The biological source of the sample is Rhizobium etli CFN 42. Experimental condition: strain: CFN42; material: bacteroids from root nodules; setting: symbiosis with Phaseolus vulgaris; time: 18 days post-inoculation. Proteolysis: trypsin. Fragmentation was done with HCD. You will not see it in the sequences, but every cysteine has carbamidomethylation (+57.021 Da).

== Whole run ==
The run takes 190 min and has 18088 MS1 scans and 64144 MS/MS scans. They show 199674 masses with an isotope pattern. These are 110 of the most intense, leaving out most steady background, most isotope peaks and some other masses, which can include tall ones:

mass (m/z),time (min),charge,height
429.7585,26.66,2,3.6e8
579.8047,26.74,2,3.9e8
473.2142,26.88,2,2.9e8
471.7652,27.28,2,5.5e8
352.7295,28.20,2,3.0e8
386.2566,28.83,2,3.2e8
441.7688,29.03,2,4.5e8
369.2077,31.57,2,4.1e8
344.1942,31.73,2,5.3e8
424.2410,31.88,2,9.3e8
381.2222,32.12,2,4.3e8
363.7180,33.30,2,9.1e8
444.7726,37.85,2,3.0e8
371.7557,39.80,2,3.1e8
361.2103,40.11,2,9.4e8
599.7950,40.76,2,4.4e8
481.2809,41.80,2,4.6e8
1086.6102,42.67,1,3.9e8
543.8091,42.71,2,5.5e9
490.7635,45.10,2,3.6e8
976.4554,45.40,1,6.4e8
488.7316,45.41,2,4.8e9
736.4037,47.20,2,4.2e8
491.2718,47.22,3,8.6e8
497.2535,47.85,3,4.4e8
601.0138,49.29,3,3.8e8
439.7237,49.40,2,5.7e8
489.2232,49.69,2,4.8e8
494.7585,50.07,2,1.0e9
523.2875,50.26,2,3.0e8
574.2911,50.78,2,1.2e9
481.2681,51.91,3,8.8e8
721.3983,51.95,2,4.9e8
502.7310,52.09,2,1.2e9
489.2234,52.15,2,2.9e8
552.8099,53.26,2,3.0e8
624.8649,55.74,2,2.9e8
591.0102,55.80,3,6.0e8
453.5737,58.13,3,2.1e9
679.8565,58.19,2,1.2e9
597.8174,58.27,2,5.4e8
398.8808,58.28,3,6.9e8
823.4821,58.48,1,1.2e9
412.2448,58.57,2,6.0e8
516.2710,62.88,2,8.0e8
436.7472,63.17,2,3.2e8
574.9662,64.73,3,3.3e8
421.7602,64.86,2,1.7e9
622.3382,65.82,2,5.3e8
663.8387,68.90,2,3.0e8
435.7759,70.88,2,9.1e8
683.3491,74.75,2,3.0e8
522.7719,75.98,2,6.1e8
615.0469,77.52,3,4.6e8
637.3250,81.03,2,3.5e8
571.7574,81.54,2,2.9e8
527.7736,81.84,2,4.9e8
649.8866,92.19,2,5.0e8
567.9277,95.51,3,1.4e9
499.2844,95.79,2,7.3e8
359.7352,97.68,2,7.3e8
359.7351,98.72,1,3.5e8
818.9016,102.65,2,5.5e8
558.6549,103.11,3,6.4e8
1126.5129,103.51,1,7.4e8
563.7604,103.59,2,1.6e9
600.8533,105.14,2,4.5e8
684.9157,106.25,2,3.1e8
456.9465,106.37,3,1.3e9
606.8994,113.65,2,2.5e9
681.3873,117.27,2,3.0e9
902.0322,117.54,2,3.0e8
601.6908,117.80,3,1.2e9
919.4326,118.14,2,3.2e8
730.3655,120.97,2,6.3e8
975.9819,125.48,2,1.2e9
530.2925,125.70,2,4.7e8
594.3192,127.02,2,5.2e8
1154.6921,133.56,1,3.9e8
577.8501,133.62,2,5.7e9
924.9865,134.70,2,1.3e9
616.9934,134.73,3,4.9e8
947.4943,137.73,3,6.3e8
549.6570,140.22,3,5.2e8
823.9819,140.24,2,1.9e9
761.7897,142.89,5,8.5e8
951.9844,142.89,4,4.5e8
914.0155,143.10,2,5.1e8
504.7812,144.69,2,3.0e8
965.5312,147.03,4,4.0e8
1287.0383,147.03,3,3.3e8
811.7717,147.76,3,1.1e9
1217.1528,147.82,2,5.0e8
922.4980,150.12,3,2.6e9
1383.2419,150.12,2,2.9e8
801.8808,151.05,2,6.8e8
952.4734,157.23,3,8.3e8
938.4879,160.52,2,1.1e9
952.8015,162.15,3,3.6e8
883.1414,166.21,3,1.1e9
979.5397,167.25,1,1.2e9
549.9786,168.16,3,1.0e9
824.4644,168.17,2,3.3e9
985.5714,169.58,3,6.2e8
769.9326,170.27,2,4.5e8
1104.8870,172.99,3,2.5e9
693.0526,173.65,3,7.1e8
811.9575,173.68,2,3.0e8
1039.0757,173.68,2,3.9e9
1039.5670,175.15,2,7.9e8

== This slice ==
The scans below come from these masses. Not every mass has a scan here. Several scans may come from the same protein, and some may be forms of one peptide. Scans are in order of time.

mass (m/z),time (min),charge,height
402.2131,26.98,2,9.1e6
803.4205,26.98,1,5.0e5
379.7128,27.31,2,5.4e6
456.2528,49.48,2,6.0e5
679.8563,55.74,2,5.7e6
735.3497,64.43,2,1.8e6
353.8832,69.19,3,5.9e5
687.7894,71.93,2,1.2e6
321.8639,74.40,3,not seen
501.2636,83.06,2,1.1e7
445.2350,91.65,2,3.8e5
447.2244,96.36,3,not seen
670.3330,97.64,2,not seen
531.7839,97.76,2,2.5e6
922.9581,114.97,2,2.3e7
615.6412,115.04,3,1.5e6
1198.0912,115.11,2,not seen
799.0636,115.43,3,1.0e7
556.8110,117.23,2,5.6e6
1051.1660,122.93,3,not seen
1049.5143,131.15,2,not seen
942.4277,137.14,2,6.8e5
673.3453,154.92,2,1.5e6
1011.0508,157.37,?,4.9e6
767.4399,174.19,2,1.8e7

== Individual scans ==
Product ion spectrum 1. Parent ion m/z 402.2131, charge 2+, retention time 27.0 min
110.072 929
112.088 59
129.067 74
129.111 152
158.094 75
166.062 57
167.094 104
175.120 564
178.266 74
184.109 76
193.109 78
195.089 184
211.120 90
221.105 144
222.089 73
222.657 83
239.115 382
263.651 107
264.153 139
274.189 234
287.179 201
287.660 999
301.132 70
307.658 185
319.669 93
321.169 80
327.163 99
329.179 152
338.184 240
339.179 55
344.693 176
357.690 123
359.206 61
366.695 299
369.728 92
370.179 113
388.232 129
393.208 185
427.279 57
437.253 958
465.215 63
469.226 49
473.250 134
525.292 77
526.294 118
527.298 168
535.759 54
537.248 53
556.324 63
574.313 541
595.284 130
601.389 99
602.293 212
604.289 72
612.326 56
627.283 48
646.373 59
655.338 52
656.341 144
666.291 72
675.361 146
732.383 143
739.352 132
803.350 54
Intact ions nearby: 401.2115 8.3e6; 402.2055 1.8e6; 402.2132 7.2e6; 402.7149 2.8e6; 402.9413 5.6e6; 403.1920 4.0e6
Fragment matches: imm(H) 110.072; imm(R-NH3) 112.088; b2 129.067; y1-NH3 158.094; y1 175.120; internal TH-CO 211.120; internal TH-H2O 221.105; internal TH 239.115; y2 274.189; y4²⁺ 287.660; internal HY 301.132; y5-H2O²⁺ 329.179; y5²⁺ 338.184; y6-H2O²⁺ 357.690; y6²⁺ 366.695; precursor-H2O²⁺ 393.208; y3 437.253; y4 574.313; y5 675.361; y6 732.383
Candidate: AGTHYVR
How sure: 99%

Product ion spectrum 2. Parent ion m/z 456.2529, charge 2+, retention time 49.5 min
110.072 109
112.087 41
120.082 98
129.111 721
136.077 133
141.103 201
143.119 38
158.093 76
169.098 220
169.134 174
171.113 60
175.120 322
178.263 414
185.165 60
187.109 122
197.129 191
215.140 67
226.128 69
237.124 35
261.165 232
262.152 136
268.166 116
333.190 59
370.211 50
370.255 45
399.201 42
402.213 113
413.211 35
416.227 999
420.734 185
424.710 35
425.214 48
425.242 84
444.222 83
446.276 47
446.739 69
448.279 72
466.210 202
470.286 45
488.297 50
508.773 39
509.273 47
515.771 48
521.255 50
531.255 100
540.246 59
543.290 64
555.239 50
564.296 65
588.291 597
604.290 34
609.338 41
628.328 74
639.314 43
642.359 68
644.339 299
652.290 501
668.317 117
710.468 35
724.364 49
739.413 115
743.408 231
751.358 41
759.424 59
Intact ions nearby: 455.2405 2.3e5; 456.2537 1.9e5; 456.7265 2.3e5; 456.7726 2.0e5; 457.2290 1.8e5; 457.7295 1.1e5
Fragment matches: imm(R-NH3) 112.087; a2 141.103; y1-NH3 158.093; b2 169.098; y1 175.120; y2 262.152; b3 268.166; y4-NH3 399.201; y4 416.227; y8²⁺ 420.734; internal PVLD 425.242; y5 531.255; y6 644.339; y7 743.408
Candidate: APVLDPGSR
How sure: 99%

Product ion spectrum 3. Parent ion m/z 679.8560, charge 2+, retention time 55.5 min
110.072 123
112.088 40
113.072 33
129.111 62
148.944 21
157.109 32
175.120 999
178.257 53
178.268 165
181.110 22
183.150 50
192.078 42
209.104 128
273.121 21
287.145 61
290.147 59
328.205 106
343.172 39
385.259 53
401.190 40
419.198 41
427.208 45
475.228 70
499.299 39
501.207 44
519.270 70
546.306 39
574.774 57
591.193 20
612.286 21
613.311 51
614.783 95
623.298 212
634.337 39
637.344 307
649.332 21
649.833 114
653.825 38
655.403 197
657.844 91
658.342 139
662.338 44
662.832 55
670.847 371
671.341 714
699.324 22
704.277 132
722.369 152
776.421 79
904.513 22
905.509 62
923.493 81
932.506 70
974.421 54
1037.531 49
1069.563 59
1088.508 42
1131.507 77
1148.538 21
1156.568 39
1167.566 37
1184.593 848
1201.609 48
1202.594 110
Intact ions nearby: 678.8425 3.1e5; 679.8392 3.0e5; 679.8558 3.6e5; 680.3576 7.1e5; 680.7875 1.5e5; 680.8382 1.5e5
Fragment matches: none
Candidate: unassigned

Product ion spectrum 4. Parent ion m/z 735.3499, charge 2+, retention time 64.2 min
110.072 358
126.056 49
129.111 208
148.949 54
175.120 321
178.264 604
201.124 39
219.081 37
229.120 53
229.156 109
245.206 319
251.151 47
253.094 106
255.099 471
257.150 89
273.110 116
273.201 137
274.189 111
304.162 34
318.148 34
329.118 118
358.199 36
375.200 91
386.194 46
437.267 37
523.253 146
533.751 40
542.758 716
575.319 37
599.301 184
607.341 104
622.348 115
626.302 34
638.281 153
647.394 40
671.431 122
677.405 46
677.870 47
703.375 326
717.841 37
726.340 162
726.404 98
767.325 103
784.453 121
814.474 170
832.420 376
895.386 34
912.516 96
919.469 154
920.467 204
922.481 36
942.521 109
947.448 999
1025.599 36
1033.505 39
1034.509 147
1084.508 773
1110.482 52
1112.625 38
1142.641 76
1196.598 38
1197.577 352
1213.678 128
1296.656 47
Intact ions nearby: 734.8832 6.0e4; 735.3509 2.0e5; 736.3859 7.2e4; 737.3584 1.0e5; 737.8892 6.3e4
Fragment matches: imm(H) 110.072; y1 175.120; internal TV 201.124; internal IH 251.151; internal HD 253.094; b2-H2O 255.099; b2 273.110; y2 304.162; a3 358.199; y3 375.200; b3 386.194; b4 523.253; y10-H2O²⁺ 533.751; y10²⁺ 542.758; y5 575.319; y11²⁺ 599.301; b5 638.281; y7 703.375; precursor-H2O²⁺ 726.340; b6 767.325; y8 832.420; b8 895.386; y9 947.448; y10 1084.508
Candidate: (+42.01)-TEIHDEGATVAER
How sure: 99%

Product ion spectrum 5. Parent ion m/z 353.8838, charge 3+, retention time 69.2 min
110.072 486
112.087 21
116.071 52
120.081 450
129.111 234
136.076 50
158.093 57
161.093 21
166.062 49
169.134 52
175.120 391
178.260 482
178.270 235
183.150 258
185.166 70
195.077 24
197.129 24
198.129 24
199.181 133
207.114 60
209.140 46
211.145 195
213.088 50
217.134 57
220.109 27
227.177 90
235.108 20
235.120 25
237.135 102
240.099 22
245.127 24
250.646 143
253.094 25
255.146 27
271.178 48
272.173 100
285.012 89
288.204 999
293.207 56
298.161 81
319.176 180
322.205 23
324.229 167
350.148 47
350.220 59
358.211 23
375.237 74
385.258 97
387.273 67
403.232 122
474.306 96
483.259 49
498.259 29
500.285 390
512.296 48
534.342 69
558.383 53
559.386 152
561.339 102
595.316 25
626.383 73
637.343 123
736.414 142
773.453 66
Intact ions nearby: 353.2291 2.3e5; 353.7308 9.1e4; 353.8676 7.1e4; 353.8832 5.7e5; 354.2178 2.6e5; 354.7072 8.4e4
Fragment matches: imm(H) 110.072; imm(R-NH3) 112.087; y1-NH3 158.093; y1 175.120; a2 183.150; internal II-CO 199.181; internal VH-CO 209.140; b2 211.145; internal PD 213.088; internal II 227.177; internal HP 235.120; internal VH 237.135; y4²⁺ 250.646; y2-NH3 271.178; y2 288.204; y5²⁺ 319.176; b3 324.229; internal HPD 350.148; internal IVH 350.220; y3 403.232; y4-NH3 483.259; y4 500.285; y5 637.343; y6 736.414
Candidate: PIIVHPDIR
How sure: 99%

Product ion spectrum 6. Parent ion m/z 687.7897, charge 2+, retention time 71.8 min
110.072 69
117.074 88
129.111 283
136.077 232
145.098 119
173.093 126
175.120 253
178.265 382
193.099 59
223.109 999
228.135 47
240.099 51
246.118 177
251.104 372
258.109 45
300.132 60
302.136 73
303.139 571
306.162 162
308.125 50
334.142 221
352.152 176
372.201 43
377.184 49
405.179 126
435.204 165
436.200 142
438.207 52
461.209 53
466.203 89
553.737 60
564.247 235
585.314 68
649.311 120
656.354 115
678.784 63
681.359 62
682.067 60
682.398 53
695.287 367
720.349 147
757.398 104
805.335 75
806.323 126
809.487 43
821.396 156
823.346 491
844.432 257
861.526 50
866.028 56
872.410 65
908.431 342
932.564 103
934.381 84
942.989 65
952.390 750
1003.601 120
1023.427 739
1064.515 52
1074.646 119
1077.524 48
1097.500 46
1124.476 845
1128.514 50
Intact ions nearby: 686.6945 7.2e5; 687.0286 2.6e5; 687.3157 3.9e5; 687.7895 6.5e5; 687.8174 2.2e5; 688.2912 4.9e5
Fragment matches: imm(Y) 136.077; internal TA-CO 145.098; internal TA 173.093; y1 175.120; a2 223.109; internal EQ-H2O 240.099; b2 251.104; internal EQ 258.109; internal TAE 302.136; y2 306.162; b3-H2O 334.142; b3 352.152; b4-H2O 405.179; y3 435.204; y9-H2O²⁺ 553.737; y4 564.247; precursor-H2O²⁺ 678.784; y5 695.287; y6-H2O 805.335; y6-NH3 806.323; y6 823.346; y7-H2O 934.381; y7 952.390; y8 1023.427; y9 1124.476
Candidate: SYTAEQMEEMR
How sure: 99%

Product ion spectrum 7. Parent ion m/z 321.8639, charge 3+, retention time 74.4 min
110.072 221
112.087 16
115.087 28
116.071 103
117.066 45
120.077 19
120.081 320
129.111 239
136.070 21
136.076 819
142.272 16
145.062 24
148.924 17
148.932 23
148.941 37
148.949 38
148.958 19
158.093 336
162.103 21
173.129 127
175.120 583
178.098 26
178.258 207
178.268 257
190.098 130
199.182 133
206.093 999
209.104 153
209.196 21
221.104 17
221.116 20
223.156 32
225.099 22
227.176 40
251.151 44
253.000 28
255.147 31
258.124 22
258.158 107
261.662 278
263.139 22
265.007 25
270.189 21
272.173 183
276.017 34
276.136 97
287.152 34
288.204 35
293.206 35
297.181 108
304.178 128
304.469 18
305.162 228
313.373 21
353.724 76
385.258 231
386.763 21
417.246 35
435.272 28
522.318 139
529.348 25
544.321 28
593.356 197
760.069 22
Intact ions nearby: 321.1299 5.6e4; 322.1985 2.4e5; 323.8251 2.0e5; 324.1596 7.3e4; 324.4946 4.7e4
Fragment matches: imm(H) 110.072; imm(R-NH3) 112.087; a2 117.066; b2 145.062; y1-NH3 158.093; y1 175.120; y2-NH3 255.147; y4²⁺ 261.662; y2 272.173; y5²⁺ 297.181; y6²⁺ 353.724; y3 385.258; internal LLAH 435.272; y4 522.318; y5 593.356
Candidate: GSLLAHLPR
How sure: 99%

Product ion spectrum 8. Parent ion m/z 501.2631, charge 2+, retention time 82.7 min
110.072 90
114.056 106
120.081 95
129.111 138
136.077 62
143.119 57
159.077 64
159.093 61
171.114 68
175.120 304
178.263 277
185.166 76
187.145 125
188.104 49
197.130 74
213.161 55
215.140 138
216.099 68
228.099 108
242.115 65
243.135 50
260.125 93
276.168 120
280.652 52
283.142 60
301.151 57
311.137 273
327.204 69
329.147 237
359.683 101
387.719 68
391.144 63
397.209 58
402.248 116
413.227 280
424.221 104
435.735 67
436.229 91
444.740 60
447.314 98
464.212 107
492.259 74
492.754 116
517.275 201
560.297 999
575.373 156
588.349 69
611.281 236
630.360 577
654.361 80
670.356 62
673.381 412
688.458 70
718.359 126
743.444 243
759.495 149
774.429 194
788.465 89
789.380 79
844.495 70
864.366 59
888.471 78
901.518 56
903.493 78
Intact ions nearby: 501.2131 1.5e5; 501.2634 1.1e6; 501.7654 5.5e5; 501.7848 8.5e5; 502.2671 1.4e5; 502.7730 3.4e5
Fragment matches: imm(H) 110.072; b1 114.056; imm(F) 120.081; y1 175.120; internal TI-CO 187.145; internal NT-CO 188.104; internal TI-H2O 197.130; internal TI 215.140; internal NT 216.099; b2 228.099; y2 276.168; y4²⁺ 280.652; a3 301.151; b3-H2O 311.137; b3 329.147; y6²⁺ 387.719; y3 413.227; b4-H2O 424.221; y7-H2O²⁺ 435.735; y7-NH3²⁺ 436.229; y7²⁺ 444.740; precursor-H2O²⁺ 492.259; precursor-NH3²⁺ 492.754; y4 560.297; y5 673.381; y6 774.429; y7 888.471
Candidate: (+42.01)-ANTIFHTR
How sure: 99%

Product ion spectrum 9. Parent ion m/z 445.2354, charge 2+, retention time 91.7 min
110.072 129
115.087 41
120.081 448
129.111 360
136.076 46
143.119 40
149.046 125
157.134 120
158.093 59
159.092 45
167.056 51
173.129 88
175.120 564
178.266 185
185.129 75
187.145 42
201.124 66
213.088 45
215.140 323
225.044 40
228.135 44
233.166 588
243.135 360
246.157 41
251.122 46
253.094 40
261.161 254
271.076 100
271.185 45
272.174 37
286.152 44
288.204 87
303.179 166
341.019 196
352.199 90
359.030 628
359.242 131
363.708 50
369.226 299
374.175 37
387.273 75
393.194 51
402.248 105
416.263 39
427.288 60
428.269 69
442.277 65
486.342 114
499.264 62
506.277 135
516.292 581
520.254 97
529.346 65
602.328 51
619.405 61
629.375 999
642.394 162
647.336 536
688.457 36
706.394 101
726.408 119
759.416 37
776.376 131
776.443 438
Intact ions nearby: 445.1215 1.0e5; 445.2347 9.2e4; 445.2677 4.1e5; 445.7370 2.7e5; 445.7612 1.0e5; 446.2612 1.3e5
Fragment matches: imm(F) 120.081; y1-NH3 158.093; y1 175.120; a2 215.140; b2 243.135; y2 272.174; y3-NH3 352.199; y3 369.226; b3 374.175; y4-NH3 499.264; y4 516.292; y5 647.336; y6 776.376
Candidate: LEMFPPR
How sure: 99%

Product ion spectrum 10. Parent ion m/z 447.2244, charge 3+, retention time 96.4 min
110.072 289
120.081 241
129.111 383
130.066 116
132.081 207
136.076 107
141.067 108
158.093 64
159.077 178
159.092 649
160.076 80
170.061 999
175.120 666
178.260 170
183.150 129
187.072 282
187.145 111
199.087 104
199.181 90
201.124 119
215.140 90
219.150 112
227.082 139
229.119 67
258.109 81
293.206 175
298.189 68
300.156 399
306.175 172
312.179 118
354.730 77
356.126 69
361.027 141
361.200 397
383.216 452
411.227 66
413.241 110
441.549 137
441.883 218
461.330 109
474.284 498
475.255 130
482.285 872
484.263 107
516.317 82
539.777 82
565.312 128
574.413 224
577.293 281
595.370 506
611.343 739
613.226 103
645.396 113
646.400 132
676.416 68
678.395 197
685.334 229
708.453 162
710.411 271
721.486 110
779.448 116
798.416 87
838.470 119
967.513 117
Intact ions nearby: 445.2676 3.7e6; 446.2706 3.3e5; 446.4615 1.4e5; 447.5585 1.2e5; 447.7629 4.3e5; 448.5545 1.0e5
Fragment matches: imm(H) 110.072; y1-NH3 158.093; imm(W) 159.092; y1 175.120; y4²⁺ 306.175; y2 361.200; y6-NH3²⁺ 411.227; precursor-NH3³⁺ 441.549; precursor-NH3³⁺ 13C 441.883; y3 474.284; y7-H2O²⁺ 475.255; y7²⁺ 484.263; y8-H2O²⁺ 539.777; y9²⁺ 577.293; y4 611.343; b5-NH3 613.226; y5 710.411; y6 838.470; y7 967.513
Candidate: WGEEQVHIWR
How sure: 99%

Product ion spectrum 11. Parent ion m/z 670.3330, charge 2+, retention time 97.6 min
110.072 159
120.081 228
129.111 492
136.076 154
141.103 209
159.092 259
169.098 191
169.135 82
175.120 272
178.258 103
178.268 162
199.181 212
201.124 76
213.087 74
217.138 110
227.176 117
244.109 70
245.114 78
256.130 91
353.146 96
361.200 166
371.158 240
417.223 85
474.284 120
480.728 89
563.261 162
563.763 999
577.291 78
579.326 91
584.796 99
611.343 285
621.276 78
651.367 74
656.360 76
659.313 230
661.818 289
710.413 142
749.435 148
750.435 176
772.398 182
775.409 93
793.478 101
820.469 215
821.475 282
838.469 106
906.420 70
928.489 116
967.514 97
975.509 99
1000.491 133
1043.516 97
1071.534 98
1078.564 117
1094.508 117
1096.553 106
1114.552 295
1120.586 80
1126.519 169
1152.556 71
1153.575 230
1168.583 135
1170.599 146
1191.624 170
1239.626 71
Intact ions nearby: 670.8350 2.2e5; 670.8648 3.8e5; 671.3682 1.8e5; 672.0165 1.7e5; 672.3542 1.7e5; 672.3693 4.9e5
Same neutral mass as scan 10, at another charge. Shared peaks include that scan's y1, y2, y3, y4, y5, y6, y7 and y9²⁺.
Fragment matches: imm(H) 110.072; imm(W) 159.092; y1 175.120; b2 244.109; y2 361.200; y3 474.284; y9²⁺ 577.291; y4 611.343; precursor-NH3²⁺ 661.818; y5 710.413; y6 838.469; y7 967.514; y8 1096.553; y9 1153.575
Candidate: WGEEQVHIWR
How sure: 99%

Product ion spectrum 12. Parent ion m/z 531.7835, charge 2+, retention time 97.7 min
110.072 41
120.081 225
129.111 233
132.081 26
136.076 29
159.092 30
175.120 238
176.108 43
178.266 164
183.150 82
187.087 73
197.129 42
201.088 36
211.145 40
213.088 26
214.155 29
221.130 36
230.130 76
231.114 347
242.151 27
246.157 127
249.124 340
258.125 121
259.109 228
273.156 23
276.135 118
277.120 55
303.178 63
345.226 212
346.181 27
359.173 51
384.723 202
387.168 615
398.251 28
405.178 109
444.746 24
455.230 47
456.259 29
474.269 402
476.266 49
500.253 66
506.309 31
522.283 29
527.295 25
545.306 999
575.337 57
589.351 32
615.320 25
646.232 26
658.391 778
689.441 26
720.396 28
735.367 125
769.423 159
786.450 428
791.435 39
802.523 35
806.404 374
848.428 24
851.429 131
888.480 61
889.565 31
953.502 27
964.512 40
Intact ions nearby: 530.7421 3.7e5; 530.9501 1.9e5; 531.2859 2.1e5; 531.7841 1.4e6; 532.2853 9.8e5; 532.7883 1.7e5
Fragment matches: imm(F) 120.081; y1 175.120; internal AE 201.088; internal QL-CO 214.155; internal QL 242.151; y2 246.157; a2 249.124; b2-H2O 259.109; y5²⁺ 273.156; internal FQ 276.135; b2 277.120; y3 345.226; y7-H2O²⁺ 384.723; b3-H2O 387.168; b3 405.178; y4-H2O 456.259; y4 474.269; b4-H2O 500.253; y5-H2O 527.295; y5 545.306; y6 658.391; y7-NH3 769.423; y7 786.450
Candidate: EFQLAEVAR
How sure: 99%

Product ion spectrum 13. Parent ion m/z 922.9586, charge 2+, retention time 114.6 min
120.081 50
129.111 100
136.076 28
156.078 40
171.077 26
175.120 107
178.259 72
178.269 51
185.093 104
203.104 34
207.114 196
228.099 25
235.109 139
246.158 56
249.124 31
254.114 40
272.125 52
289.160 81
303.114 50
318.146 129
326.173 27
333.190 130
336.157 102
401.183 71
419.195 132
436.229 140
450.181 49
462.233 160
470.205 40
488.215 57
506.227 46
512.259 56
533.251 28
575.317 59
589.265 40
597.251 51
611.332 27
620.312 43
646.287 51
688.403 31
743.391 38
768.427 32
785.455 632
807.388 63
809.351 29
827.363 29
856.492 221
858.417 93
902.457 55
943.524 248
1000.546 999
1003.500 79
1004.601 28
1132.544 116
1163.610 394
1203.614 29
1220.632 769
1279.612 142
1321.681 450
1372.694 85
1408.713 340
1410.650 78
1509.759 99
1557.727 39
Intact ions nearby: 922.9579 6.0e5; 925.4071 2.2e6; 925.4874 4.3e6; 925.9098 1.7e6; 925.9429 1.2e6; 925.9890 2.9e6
Fragment matches: imm(F) 120.081; imm(Y) 136.076; y1 175.120; internal TT-H2O 185.093; internal TT 203.104; a2 207.114; b2 235.109; y2 246.158; internal FT 249.124; b3-H2O 318.146; y3 333.190; b3 336.157; b4-H2O 419.195; y4 462.233; b5-H2O 506.227; y5 575.317; y6 688.403; y7-NH3 768.427; y7 785.455; b8-H2O 827.363; y8 856.492; y9 943.524; y10 1000.546; y11 1163.610; y12-NH3 1203.614; y12 1220.632; y13 1321.681; y14 1408.713; y15 1509.759
Candidate: SFTTSTGYGSAPLIESAR
How sure: 99%

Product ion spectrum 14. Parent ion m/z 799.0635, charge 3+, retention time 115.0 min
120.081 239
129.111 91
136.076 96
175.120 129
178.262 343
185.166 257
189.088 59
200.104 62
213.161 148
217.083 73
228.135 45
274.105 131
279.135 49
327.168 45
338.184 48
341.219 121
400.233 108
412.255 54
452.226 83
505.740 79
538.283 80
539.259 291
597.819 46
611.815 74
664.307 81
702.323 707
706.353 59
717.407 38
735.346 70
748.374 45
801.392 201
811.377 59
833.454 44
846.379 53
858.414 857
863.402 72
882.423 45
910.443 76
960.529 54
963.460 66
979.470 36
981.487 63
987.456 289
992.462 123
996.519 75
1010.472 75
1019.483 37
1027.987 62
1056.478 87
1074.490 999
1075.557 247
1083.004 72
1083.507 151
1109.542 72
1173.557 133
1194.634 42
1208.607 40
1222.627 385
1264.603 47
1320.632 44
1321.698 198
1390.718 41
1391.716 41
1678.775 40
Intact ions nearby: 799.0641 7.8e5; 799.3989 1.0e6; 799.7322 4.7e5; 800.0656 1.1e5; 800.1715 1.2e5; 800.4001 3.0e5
Fragment matches: imm(F) 120.081; imm(Y) 136.076; y1 175.120; a2 185.166; internal SE-CO 189.088; internal QA 200.104; b2 213.161; internal SE 217.083; internal VQ 228.135; internal SEG 274.105; y2 338.184; b3 341.219; b4 412.255; y3 452.226; b11²⁺ 538.283; y4 539.259; b12²⁺ 611.815; y5 702.323; b7 717.407; y6 801.392; y14²⁺ 811.377; y7 858.414; b10 960.529; y8 987.456; y18²⁺ 992.462; y19²⁺ 1027.987; y9-H2O 1056.478; y9 1074.490; b11 1075.557; y20-H2O²⁺ 1083.004; y20-NH3²⁺ 1083.507; y10 1173.557; a12 1194.634; b12 1222.627; y11 1320.632; b13 1321.698; b14-H2O 1390.718; b14-H2O 13C 1391.716; y15 1678.775
Candidate: LVQAPAHGSVDFVSEGVYSNYR
How sure: 99%

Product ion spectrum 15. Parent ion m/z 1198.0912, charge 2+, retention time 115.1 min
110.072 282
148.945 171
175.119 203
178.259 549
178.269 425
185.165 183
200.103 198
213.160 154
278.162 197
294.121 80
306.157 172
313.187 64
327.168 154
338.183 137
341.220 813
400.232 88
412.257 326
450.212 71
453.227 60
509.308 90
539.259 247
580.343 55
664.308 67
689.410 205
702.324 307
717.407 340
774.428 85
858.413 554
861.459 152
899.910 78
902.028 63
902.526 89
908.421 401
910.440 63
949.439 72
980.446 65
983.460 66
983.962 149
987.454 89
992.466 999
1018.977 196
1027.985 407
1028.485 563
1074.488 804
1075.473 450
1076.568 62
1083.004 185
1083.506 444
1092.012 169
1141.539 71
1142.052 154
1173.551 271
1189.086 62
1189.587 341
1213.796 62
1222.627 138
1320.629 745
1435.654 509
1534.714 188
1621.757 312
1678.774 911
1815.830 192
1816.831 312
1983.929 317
Same neutral mass as scan 14, at another charge and at about the same time. The peaks in common include that scan's y7, y8, y9, y10, y11, y15, y18²⁺ and y19²⁺.
Fragment matches: imm(H) 110.072; y1 175.119; a2 185.165; internal QA 200.103; b2 213.160; internal PAH 306.157; y2 338.183; b3 341.220; b4 412.257; internal PAHGS 450.212; b5 509.308; y4 539.259; b6 580.343; a7 689.410; y5 702.324; b7 717.407; b8 774.428; y7 858.413; b9 861.459; y16-NH3²⁺ 899.910; y16²⁺ 908.421; y18-H2O²⁺ 983.460; y18-NH3²⁺ 983.962; y8 987.454; y18²⁺ 992.466; y19-H2O²⁺ 1018.977; y19²⁺ 1027.985; y19²⁺ 13C 1028.485; y9 1074.488; y20-H2O²⁺ 1083.004; y20-NH3²⁺ 1083.506; y20²⁺ 1092.012; y21²⁺ 1141.539; y10 1173.551; precursor-H2O²⁺ 1189.086; precursor-NH3²⁺ 1189.587; b12 1222.627; y11 1320.629; y12 1435.654; y13 1534.714; y14 1621.757; y15 1678.774; y16 1815.830; y16 13C 1816.831; y18 1983.929
Candidate: LVQAPAHGSVDFVSEGVYSNYR
How sure: 99%

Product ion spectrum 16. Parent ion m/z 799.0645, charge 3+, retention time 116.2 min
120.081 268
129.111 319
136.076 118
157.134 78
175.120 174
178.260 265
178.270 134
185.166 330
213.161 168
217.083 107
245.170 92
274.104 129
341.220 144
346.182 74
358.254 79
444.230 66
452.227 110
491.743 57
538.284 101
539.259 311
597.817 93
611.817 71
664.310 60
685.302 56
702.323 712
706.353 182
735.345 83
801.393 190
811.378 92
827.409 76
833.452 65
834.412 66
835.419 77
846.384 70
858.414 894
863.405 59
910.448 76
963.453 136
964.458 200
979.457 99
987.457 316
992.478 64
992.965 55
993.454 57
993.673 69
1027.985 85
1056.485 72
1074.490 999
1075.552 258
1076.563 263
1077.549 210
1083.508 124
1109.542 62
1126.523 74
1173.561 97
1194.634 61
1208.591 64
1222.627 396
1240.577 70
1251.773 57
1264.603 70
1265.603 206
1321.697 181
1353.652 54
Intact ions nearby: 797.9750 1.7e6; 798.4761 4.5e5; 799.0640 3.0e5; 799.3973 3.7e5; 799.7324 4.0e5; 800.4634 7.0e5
The same precursor as scan 14. Shared peaks include that scan's y5, y6, y7, y8, y9, y10, y14²⁺ and y19²⁺.
Fragment matches: imm(F) 120.081; imm(Y) 136.076; y1 175.120; a2 185.166; b2 213.161; internal SE 217.083; internal SEG 274.104; b3 341.220; y3 452.227; b11²⁺ 538.284; y4 539.259; b12²⁺ 611.817; y5-NH3 685.302; y5 702.323; y6 801.393; y14²⁺ 811.378; y7 858.414; y8 987.457; y19²⁺ 1027.985; y9-H2O 1056.485; y9 1074.490; b11 1075.552; b11 13C 1076.563; y20-NH3²⁺ 1083.508; y10 1173.561; a12 1194.634; b12 1222.627; b13 1321.697
Candidate: LVQAPAHGSVDFVSEGVYSNYR
How sure: 99%

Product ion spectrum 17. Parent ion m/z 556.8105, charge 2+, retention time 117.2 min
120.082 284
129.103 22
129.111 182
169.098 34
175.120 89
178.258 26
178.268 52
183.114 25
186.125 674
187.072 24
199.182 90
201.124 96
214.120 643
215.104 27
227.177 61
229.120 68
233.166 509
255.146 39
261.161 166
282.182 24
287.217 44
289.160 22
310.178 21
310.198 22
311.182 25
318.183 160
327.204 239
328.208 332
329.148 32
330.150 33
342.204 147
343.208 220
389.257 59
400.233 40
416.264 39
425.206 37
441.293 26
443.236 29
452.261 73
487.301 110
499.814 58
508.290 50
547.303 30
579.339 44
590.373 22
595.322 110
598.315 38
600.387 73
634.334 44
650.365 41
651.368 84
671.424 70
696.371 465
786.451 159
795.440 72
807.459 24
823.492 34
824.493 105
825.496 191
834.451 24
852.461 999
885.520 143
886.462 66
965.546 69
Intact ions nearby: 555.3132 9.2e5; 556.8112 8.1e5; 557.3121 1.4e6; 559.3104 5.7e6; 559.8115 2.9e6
Fragment matches: imm(F) 120.082; y1 175.120; a2 233.166; b2 261.161; y5-H2O²⁺ 289.160; b3 318.183; y4 508.290; y5 595.322; y6 696.371; y7 795.440; y8-H2O 834.451; y8 852.461; y9 965.546
Candidate: FLGVTSGYLR
How sure: 99%

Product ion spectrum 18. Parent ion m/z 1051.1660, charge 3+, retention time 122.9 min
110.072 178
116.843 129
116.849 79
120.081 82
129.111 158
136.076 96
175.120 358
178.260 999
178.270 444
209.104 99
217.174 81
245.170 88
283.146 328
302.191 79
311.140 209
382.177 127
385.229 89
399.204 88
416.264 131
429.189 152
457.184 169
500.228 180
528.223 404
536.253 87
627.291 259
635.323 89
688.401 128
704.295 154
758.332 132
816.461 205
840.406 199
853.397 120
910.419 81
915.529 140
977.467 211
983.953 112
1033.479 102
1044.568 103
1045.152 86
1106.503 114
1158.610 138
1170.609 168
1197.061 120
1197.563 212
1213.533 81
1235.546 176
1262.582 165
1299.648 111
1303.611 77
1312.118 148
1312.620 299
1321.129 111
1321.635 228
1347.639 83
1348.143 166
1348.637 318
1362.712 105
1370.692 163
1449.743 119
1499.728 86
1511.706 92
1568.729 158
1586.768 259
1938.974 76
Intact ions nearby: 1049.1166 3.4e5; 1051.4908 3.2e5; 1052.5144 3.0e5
Fragment matches: imm(H) 110.072; imm(F) 120.081; imm(Y) 136.076; y1 175.120; a4 429.189; b4 457.184; a5 500.228; b5 528.223; b6 627.291; y5-NH3 635.323; b7 758.332; y7 840.406; y14²⁺ 853.397; y16²⁺ 910.419; y8 977.467; y17²⁺ 983.953; y18²⁺ 1033.479; precursor-NH3³⁺ 1045.152; y9 1106.503; y21²⁺ 1197.061; y21²⁺ 13C 1197.563; y10 1235.546; y22²⁺ 1262.582; y23-NH3²⁺ 1303.611; y23²⁺ 1312.118; y23²⁺ 13C 1312.620; y24²⁺ 1347.639; y24²⁺ 13C 1348.143; y11 1348.637; y12 1511.706; y13 1568.729
Candidate: GFDHAVMAQQVFGGHGYIEEHGMSQYVR via the M+1 peak
How sure: 90%

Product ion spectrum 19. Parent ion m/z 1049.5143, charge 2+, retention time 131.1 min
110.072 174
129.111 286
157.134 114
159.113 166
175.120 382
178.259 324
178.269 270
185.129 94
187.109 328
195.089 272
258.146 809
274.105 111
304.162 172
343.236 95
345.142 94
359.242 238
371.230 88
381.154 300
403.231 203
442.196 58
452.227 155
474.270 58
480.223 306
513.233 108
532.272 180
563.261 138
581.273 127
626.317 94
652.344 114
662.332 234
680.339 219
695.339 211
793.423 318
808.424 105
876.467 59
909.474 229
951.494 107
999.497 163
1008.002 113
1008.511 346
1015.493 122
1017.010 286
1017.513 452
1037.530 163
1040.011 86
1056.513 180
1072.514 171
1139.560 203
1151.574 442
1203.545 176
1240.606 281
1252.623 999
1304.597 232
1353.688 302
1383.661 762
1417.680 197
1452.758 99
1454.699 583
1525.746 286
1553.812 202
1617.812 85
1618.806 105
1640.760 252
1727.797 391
Fragment matches: internal AI-CO 157.134; a2 159.113; y1 175.120; internal AI 185.129; b2 187.109; b3 258.146; internal SDA 274.105; y2 304.162; a4 343.236; internal SDAA 345.142; b4 371.230; y3 403.231; y4 532.272; b7-H2O 626.317; y5 695.339; y6 808.424; y7 909.474; y8 1037.530; y9 1151.574; y10 1252.623; y11 1383.661; y12 1454.699; y13 1525.746; y14 1640.760; y15 1727.797
Candidate: SVAISDAAMTNQTLYEVER
How sure: 99%

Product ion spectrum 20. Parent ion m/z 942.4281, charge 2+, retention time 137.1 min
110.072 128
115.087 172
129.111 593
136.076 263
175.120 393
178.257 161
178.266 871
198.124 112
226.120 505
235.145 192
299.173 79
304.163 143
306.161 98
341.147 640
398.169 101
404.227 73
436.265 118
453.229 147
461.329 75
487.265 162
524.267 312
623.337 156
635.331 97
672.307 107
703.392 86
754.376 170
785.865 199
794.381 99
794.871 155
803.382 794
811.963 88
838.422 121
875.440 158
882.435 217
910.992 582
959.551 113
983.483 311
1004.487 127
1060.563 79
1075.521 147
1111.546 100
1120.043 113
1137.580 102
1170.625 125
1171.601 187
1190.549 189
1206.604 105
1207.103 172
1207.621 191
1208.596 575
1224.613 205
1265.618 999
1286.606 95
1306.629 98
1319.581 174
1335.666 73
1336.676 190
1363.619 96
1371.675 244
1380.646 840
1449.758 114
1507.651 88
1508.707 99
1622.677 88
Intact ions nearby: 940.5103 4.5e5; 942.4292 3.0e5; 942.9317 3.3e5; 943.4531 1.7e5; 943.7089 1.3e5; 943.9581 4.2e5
Fragment matches: imm(Y) 136.076; y1 175.120; internal PQ-CO 198.124; internal PQ 226.120; y2 306.161; internal DPQ 341.147; internal PQDG 398.169; y3 453.229; y4 524.267; y5 623.337; y6 754.376; y14-H2O²⁺ 794.381; y14-NH3²⁺ 794.871; y14²⁺ 803.382; y7 882.435; y8 983.483; y9 1111.546; y10 1208.596; y11 1265.618; y12-NH3 1363.619; y12 1380.646; y13 1508.707
Candidate: YDPQDGPQTQMVAFMR
How sure: 99%

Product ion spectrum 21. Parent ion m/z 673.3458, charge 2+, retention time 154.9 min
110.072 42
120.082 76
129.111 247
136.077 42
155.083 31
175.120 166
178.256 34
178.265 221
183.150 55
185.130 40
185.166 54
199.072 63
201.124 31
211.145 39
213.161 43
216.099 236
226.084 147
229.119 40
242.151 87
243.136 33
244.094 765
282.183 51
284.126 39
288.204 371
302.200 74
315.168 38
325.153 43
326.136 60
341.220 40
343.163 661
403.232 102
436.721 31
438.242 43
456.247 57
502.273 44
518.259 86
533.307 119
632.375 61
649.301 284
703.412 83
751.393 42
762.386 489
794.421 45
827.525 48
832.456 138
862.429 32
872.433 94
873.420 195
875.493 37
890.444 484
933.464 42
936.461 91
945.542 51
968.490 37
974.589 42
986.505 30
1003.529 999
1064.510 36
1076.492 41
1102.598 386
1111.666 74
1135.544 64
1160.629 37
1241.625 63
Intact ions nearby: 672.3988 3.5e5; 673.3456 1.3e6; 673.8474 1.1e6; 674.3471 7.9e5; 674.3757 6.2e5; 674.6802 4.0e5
Fragment matches: y1 175.120; internal VL-CO 185.166; internal EV-CO 201.124; internal VL 213.161; a2 216.099; b2-H2O 226.084; internal EV 229.119; internal LQ 242.151; b2 244.094; y2 288.204; a3 315.168; y5²⁺ 325.153; b3-NH3 326.136; internal VLQ 341.220; b3 343.163; y3 403.232; y7-H2O²⁺ 436.721; b4 456.247; y8²⁺ 502.273; y4 518.259; y5 649.301; y6 762.386; y7-H2O 872.433; y7-NH3 873.420; y7 890.444; y8-NH3 986.505; y8 1003.529; y9 1102.598
Candidate: NEVLQLMDDLR
How sure: 99%

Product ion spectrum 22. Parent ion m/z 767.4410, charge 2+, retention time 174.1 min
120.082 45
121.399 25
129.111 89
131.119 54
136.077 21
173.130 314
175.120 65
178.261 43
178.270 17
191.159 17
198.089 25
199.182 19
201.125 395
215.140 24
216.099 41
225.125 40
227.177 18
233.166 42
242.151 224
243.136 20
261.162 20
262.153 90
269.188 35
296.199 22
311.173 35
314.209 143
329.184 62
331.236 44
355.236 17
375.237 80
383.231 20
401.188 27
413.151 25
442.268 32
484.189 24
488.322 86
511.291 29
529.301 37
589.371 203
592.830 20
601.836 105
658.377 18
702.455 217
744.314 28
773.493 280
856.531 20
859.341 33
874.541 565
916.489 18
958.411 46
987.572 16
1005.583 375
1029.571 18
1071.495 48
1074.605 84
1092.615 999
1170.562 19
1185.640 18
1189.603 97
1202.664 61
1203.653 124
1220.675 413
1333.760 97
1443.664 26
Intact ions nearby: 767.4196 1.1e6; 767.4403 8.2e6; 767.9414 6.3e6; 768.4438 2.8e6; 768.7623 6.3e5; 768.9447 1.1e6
Fragment matches: a2 173.130; y1 175.120; internal QS-H2O 198.089; internal LL-CO 199.182; b2 201.125; internal LT 215.140; internal QS 216.099; internal LL 227.177; internal LQ 242.151; y2 262.153; b3-H2O 296.199; internal LQS-H2O 311.173; b3 314.209; internal LQS 329.184; internal LLQ 355.236; y3 375.237; b4 442.268; y4 488.322; b5-H2O 511.291; b5 529.301; y5 589.371; y11-H2O²⁺ 601.836; y12-H2O²⁺ 658.377; y6 702.455; y7 773.493; y8-H2O 856.531; y8 874.541; y9-H2O 987.572; y9 1005.583; y10-H2O 1074.605; y10 1092.615; y11-H2O 1202.664; y11-NH3 1203.653; y11 1220.675; y12 1333.760
Candidate: SLLQSMTALTLLSR
How sure: 99%

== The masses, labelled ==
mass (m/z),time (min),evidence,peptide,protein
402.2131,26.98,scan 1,AGTHYVR,repAb
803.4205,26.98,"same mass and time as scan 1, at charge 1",AGTHYVR,repAb
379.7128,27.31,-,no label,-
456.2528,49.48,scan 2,APVLDPGSR,Probable insertion sequence transposase protein (Q8KL41)
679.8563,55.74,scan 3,no label,-
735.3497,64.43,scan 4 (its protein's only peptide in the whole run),(+42.01)-TEIHDEGATVAER,"Probable cytochrome-c oxidase, subunit II protein (Q2KBJ2) (rests on one peptide)"
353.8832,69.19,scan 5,PIIVHPDIR,acd1
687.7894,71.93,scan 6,SYTAEQMEEMR,repAb
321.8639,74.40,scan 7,GSLLAHLPR,Probable insertion sequence transposase protein (Q8KL41)
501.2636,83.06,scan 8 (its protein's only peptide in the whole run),(+42.01)-ANTIFHTR,Uncharacterized protein (A0AAN1EMM0) (rests on one peptide)
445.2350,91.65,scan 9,LEMFPPR,repAb
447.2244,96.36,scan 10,WGEEQVHIWR,a variant or close relative of gpmA
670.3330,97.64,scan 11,WGEEQVHIWR,a variant or close relative of gpmA
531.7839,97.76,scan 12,EFQLAEVAR,repAb
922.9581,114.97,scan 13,SFTTSTGYGSAPLIESAR,Universal stress protein (Q2K9D6)
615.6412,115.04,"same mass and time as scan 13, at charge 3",SFTTSTGYGSAPLIESAR,Universal stress protein (Q2K9D6)
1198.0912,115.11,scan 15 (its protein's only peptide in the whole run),LVQAPAHGSVDFVSEGVYSNYR,Hypothetical conserved protein (Q2KBA8) (rests on one peptide)
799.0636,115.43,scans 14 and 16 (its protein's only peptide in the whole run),LVQAPAHGSVDFVSEGVYSNYR,Hypothetical conserved protein (Q2KBA8) (rests on one peptide)
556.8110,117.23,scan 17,FLGVTSGYLR,repAb
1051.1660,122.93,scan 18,GFDHAVMAQQVFGGHGYIEEHGMSQYVR via the M+1 peak,acd1
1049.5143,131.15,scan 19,SVAISDAAMTNQTLYEVER,repAb
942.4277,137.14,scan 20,YDPQDGPQTQMVAFMR,repAb
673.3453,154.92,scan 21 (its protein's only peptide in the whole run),NEVLQLMDDLR,lipA (rests on one peptide)
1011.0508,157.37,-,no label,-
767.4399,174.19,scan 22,SLLQSMTALTLLSR,Universal stress protein (Q2K9D6)

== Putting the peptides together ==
- Scans 1, 6, 9, 12, 17, 19 and 20: 7 peptides of Plasmid partitioning protein RepAb (repAb, Q2K288). These scans cover residues 34-40, 47-65, 85-95, 104-110, 323-338 and 353-371 of its 404 residues.
- Scans 2 and 7: 2 peptides of Probable insertion sequence transposase protein (RHE_PD00124, Q8KL41). These scans cover residues 96-104 and 247-255 of its 510 residues.
- Scans 5 and 18: 2 peptides of 3-methylmercaptopropionyl-CoA dehydrogenase (acd1, Q2KCR1). These scans cover residues 339-347 and 405-432 of its 598 residues.
- Scans 13 and 22: 2 peptides of Universal stress protein (RHE_CH01755, Q2K9D6). These scans cover residues 92-109 and 265-278 of its 278 residues.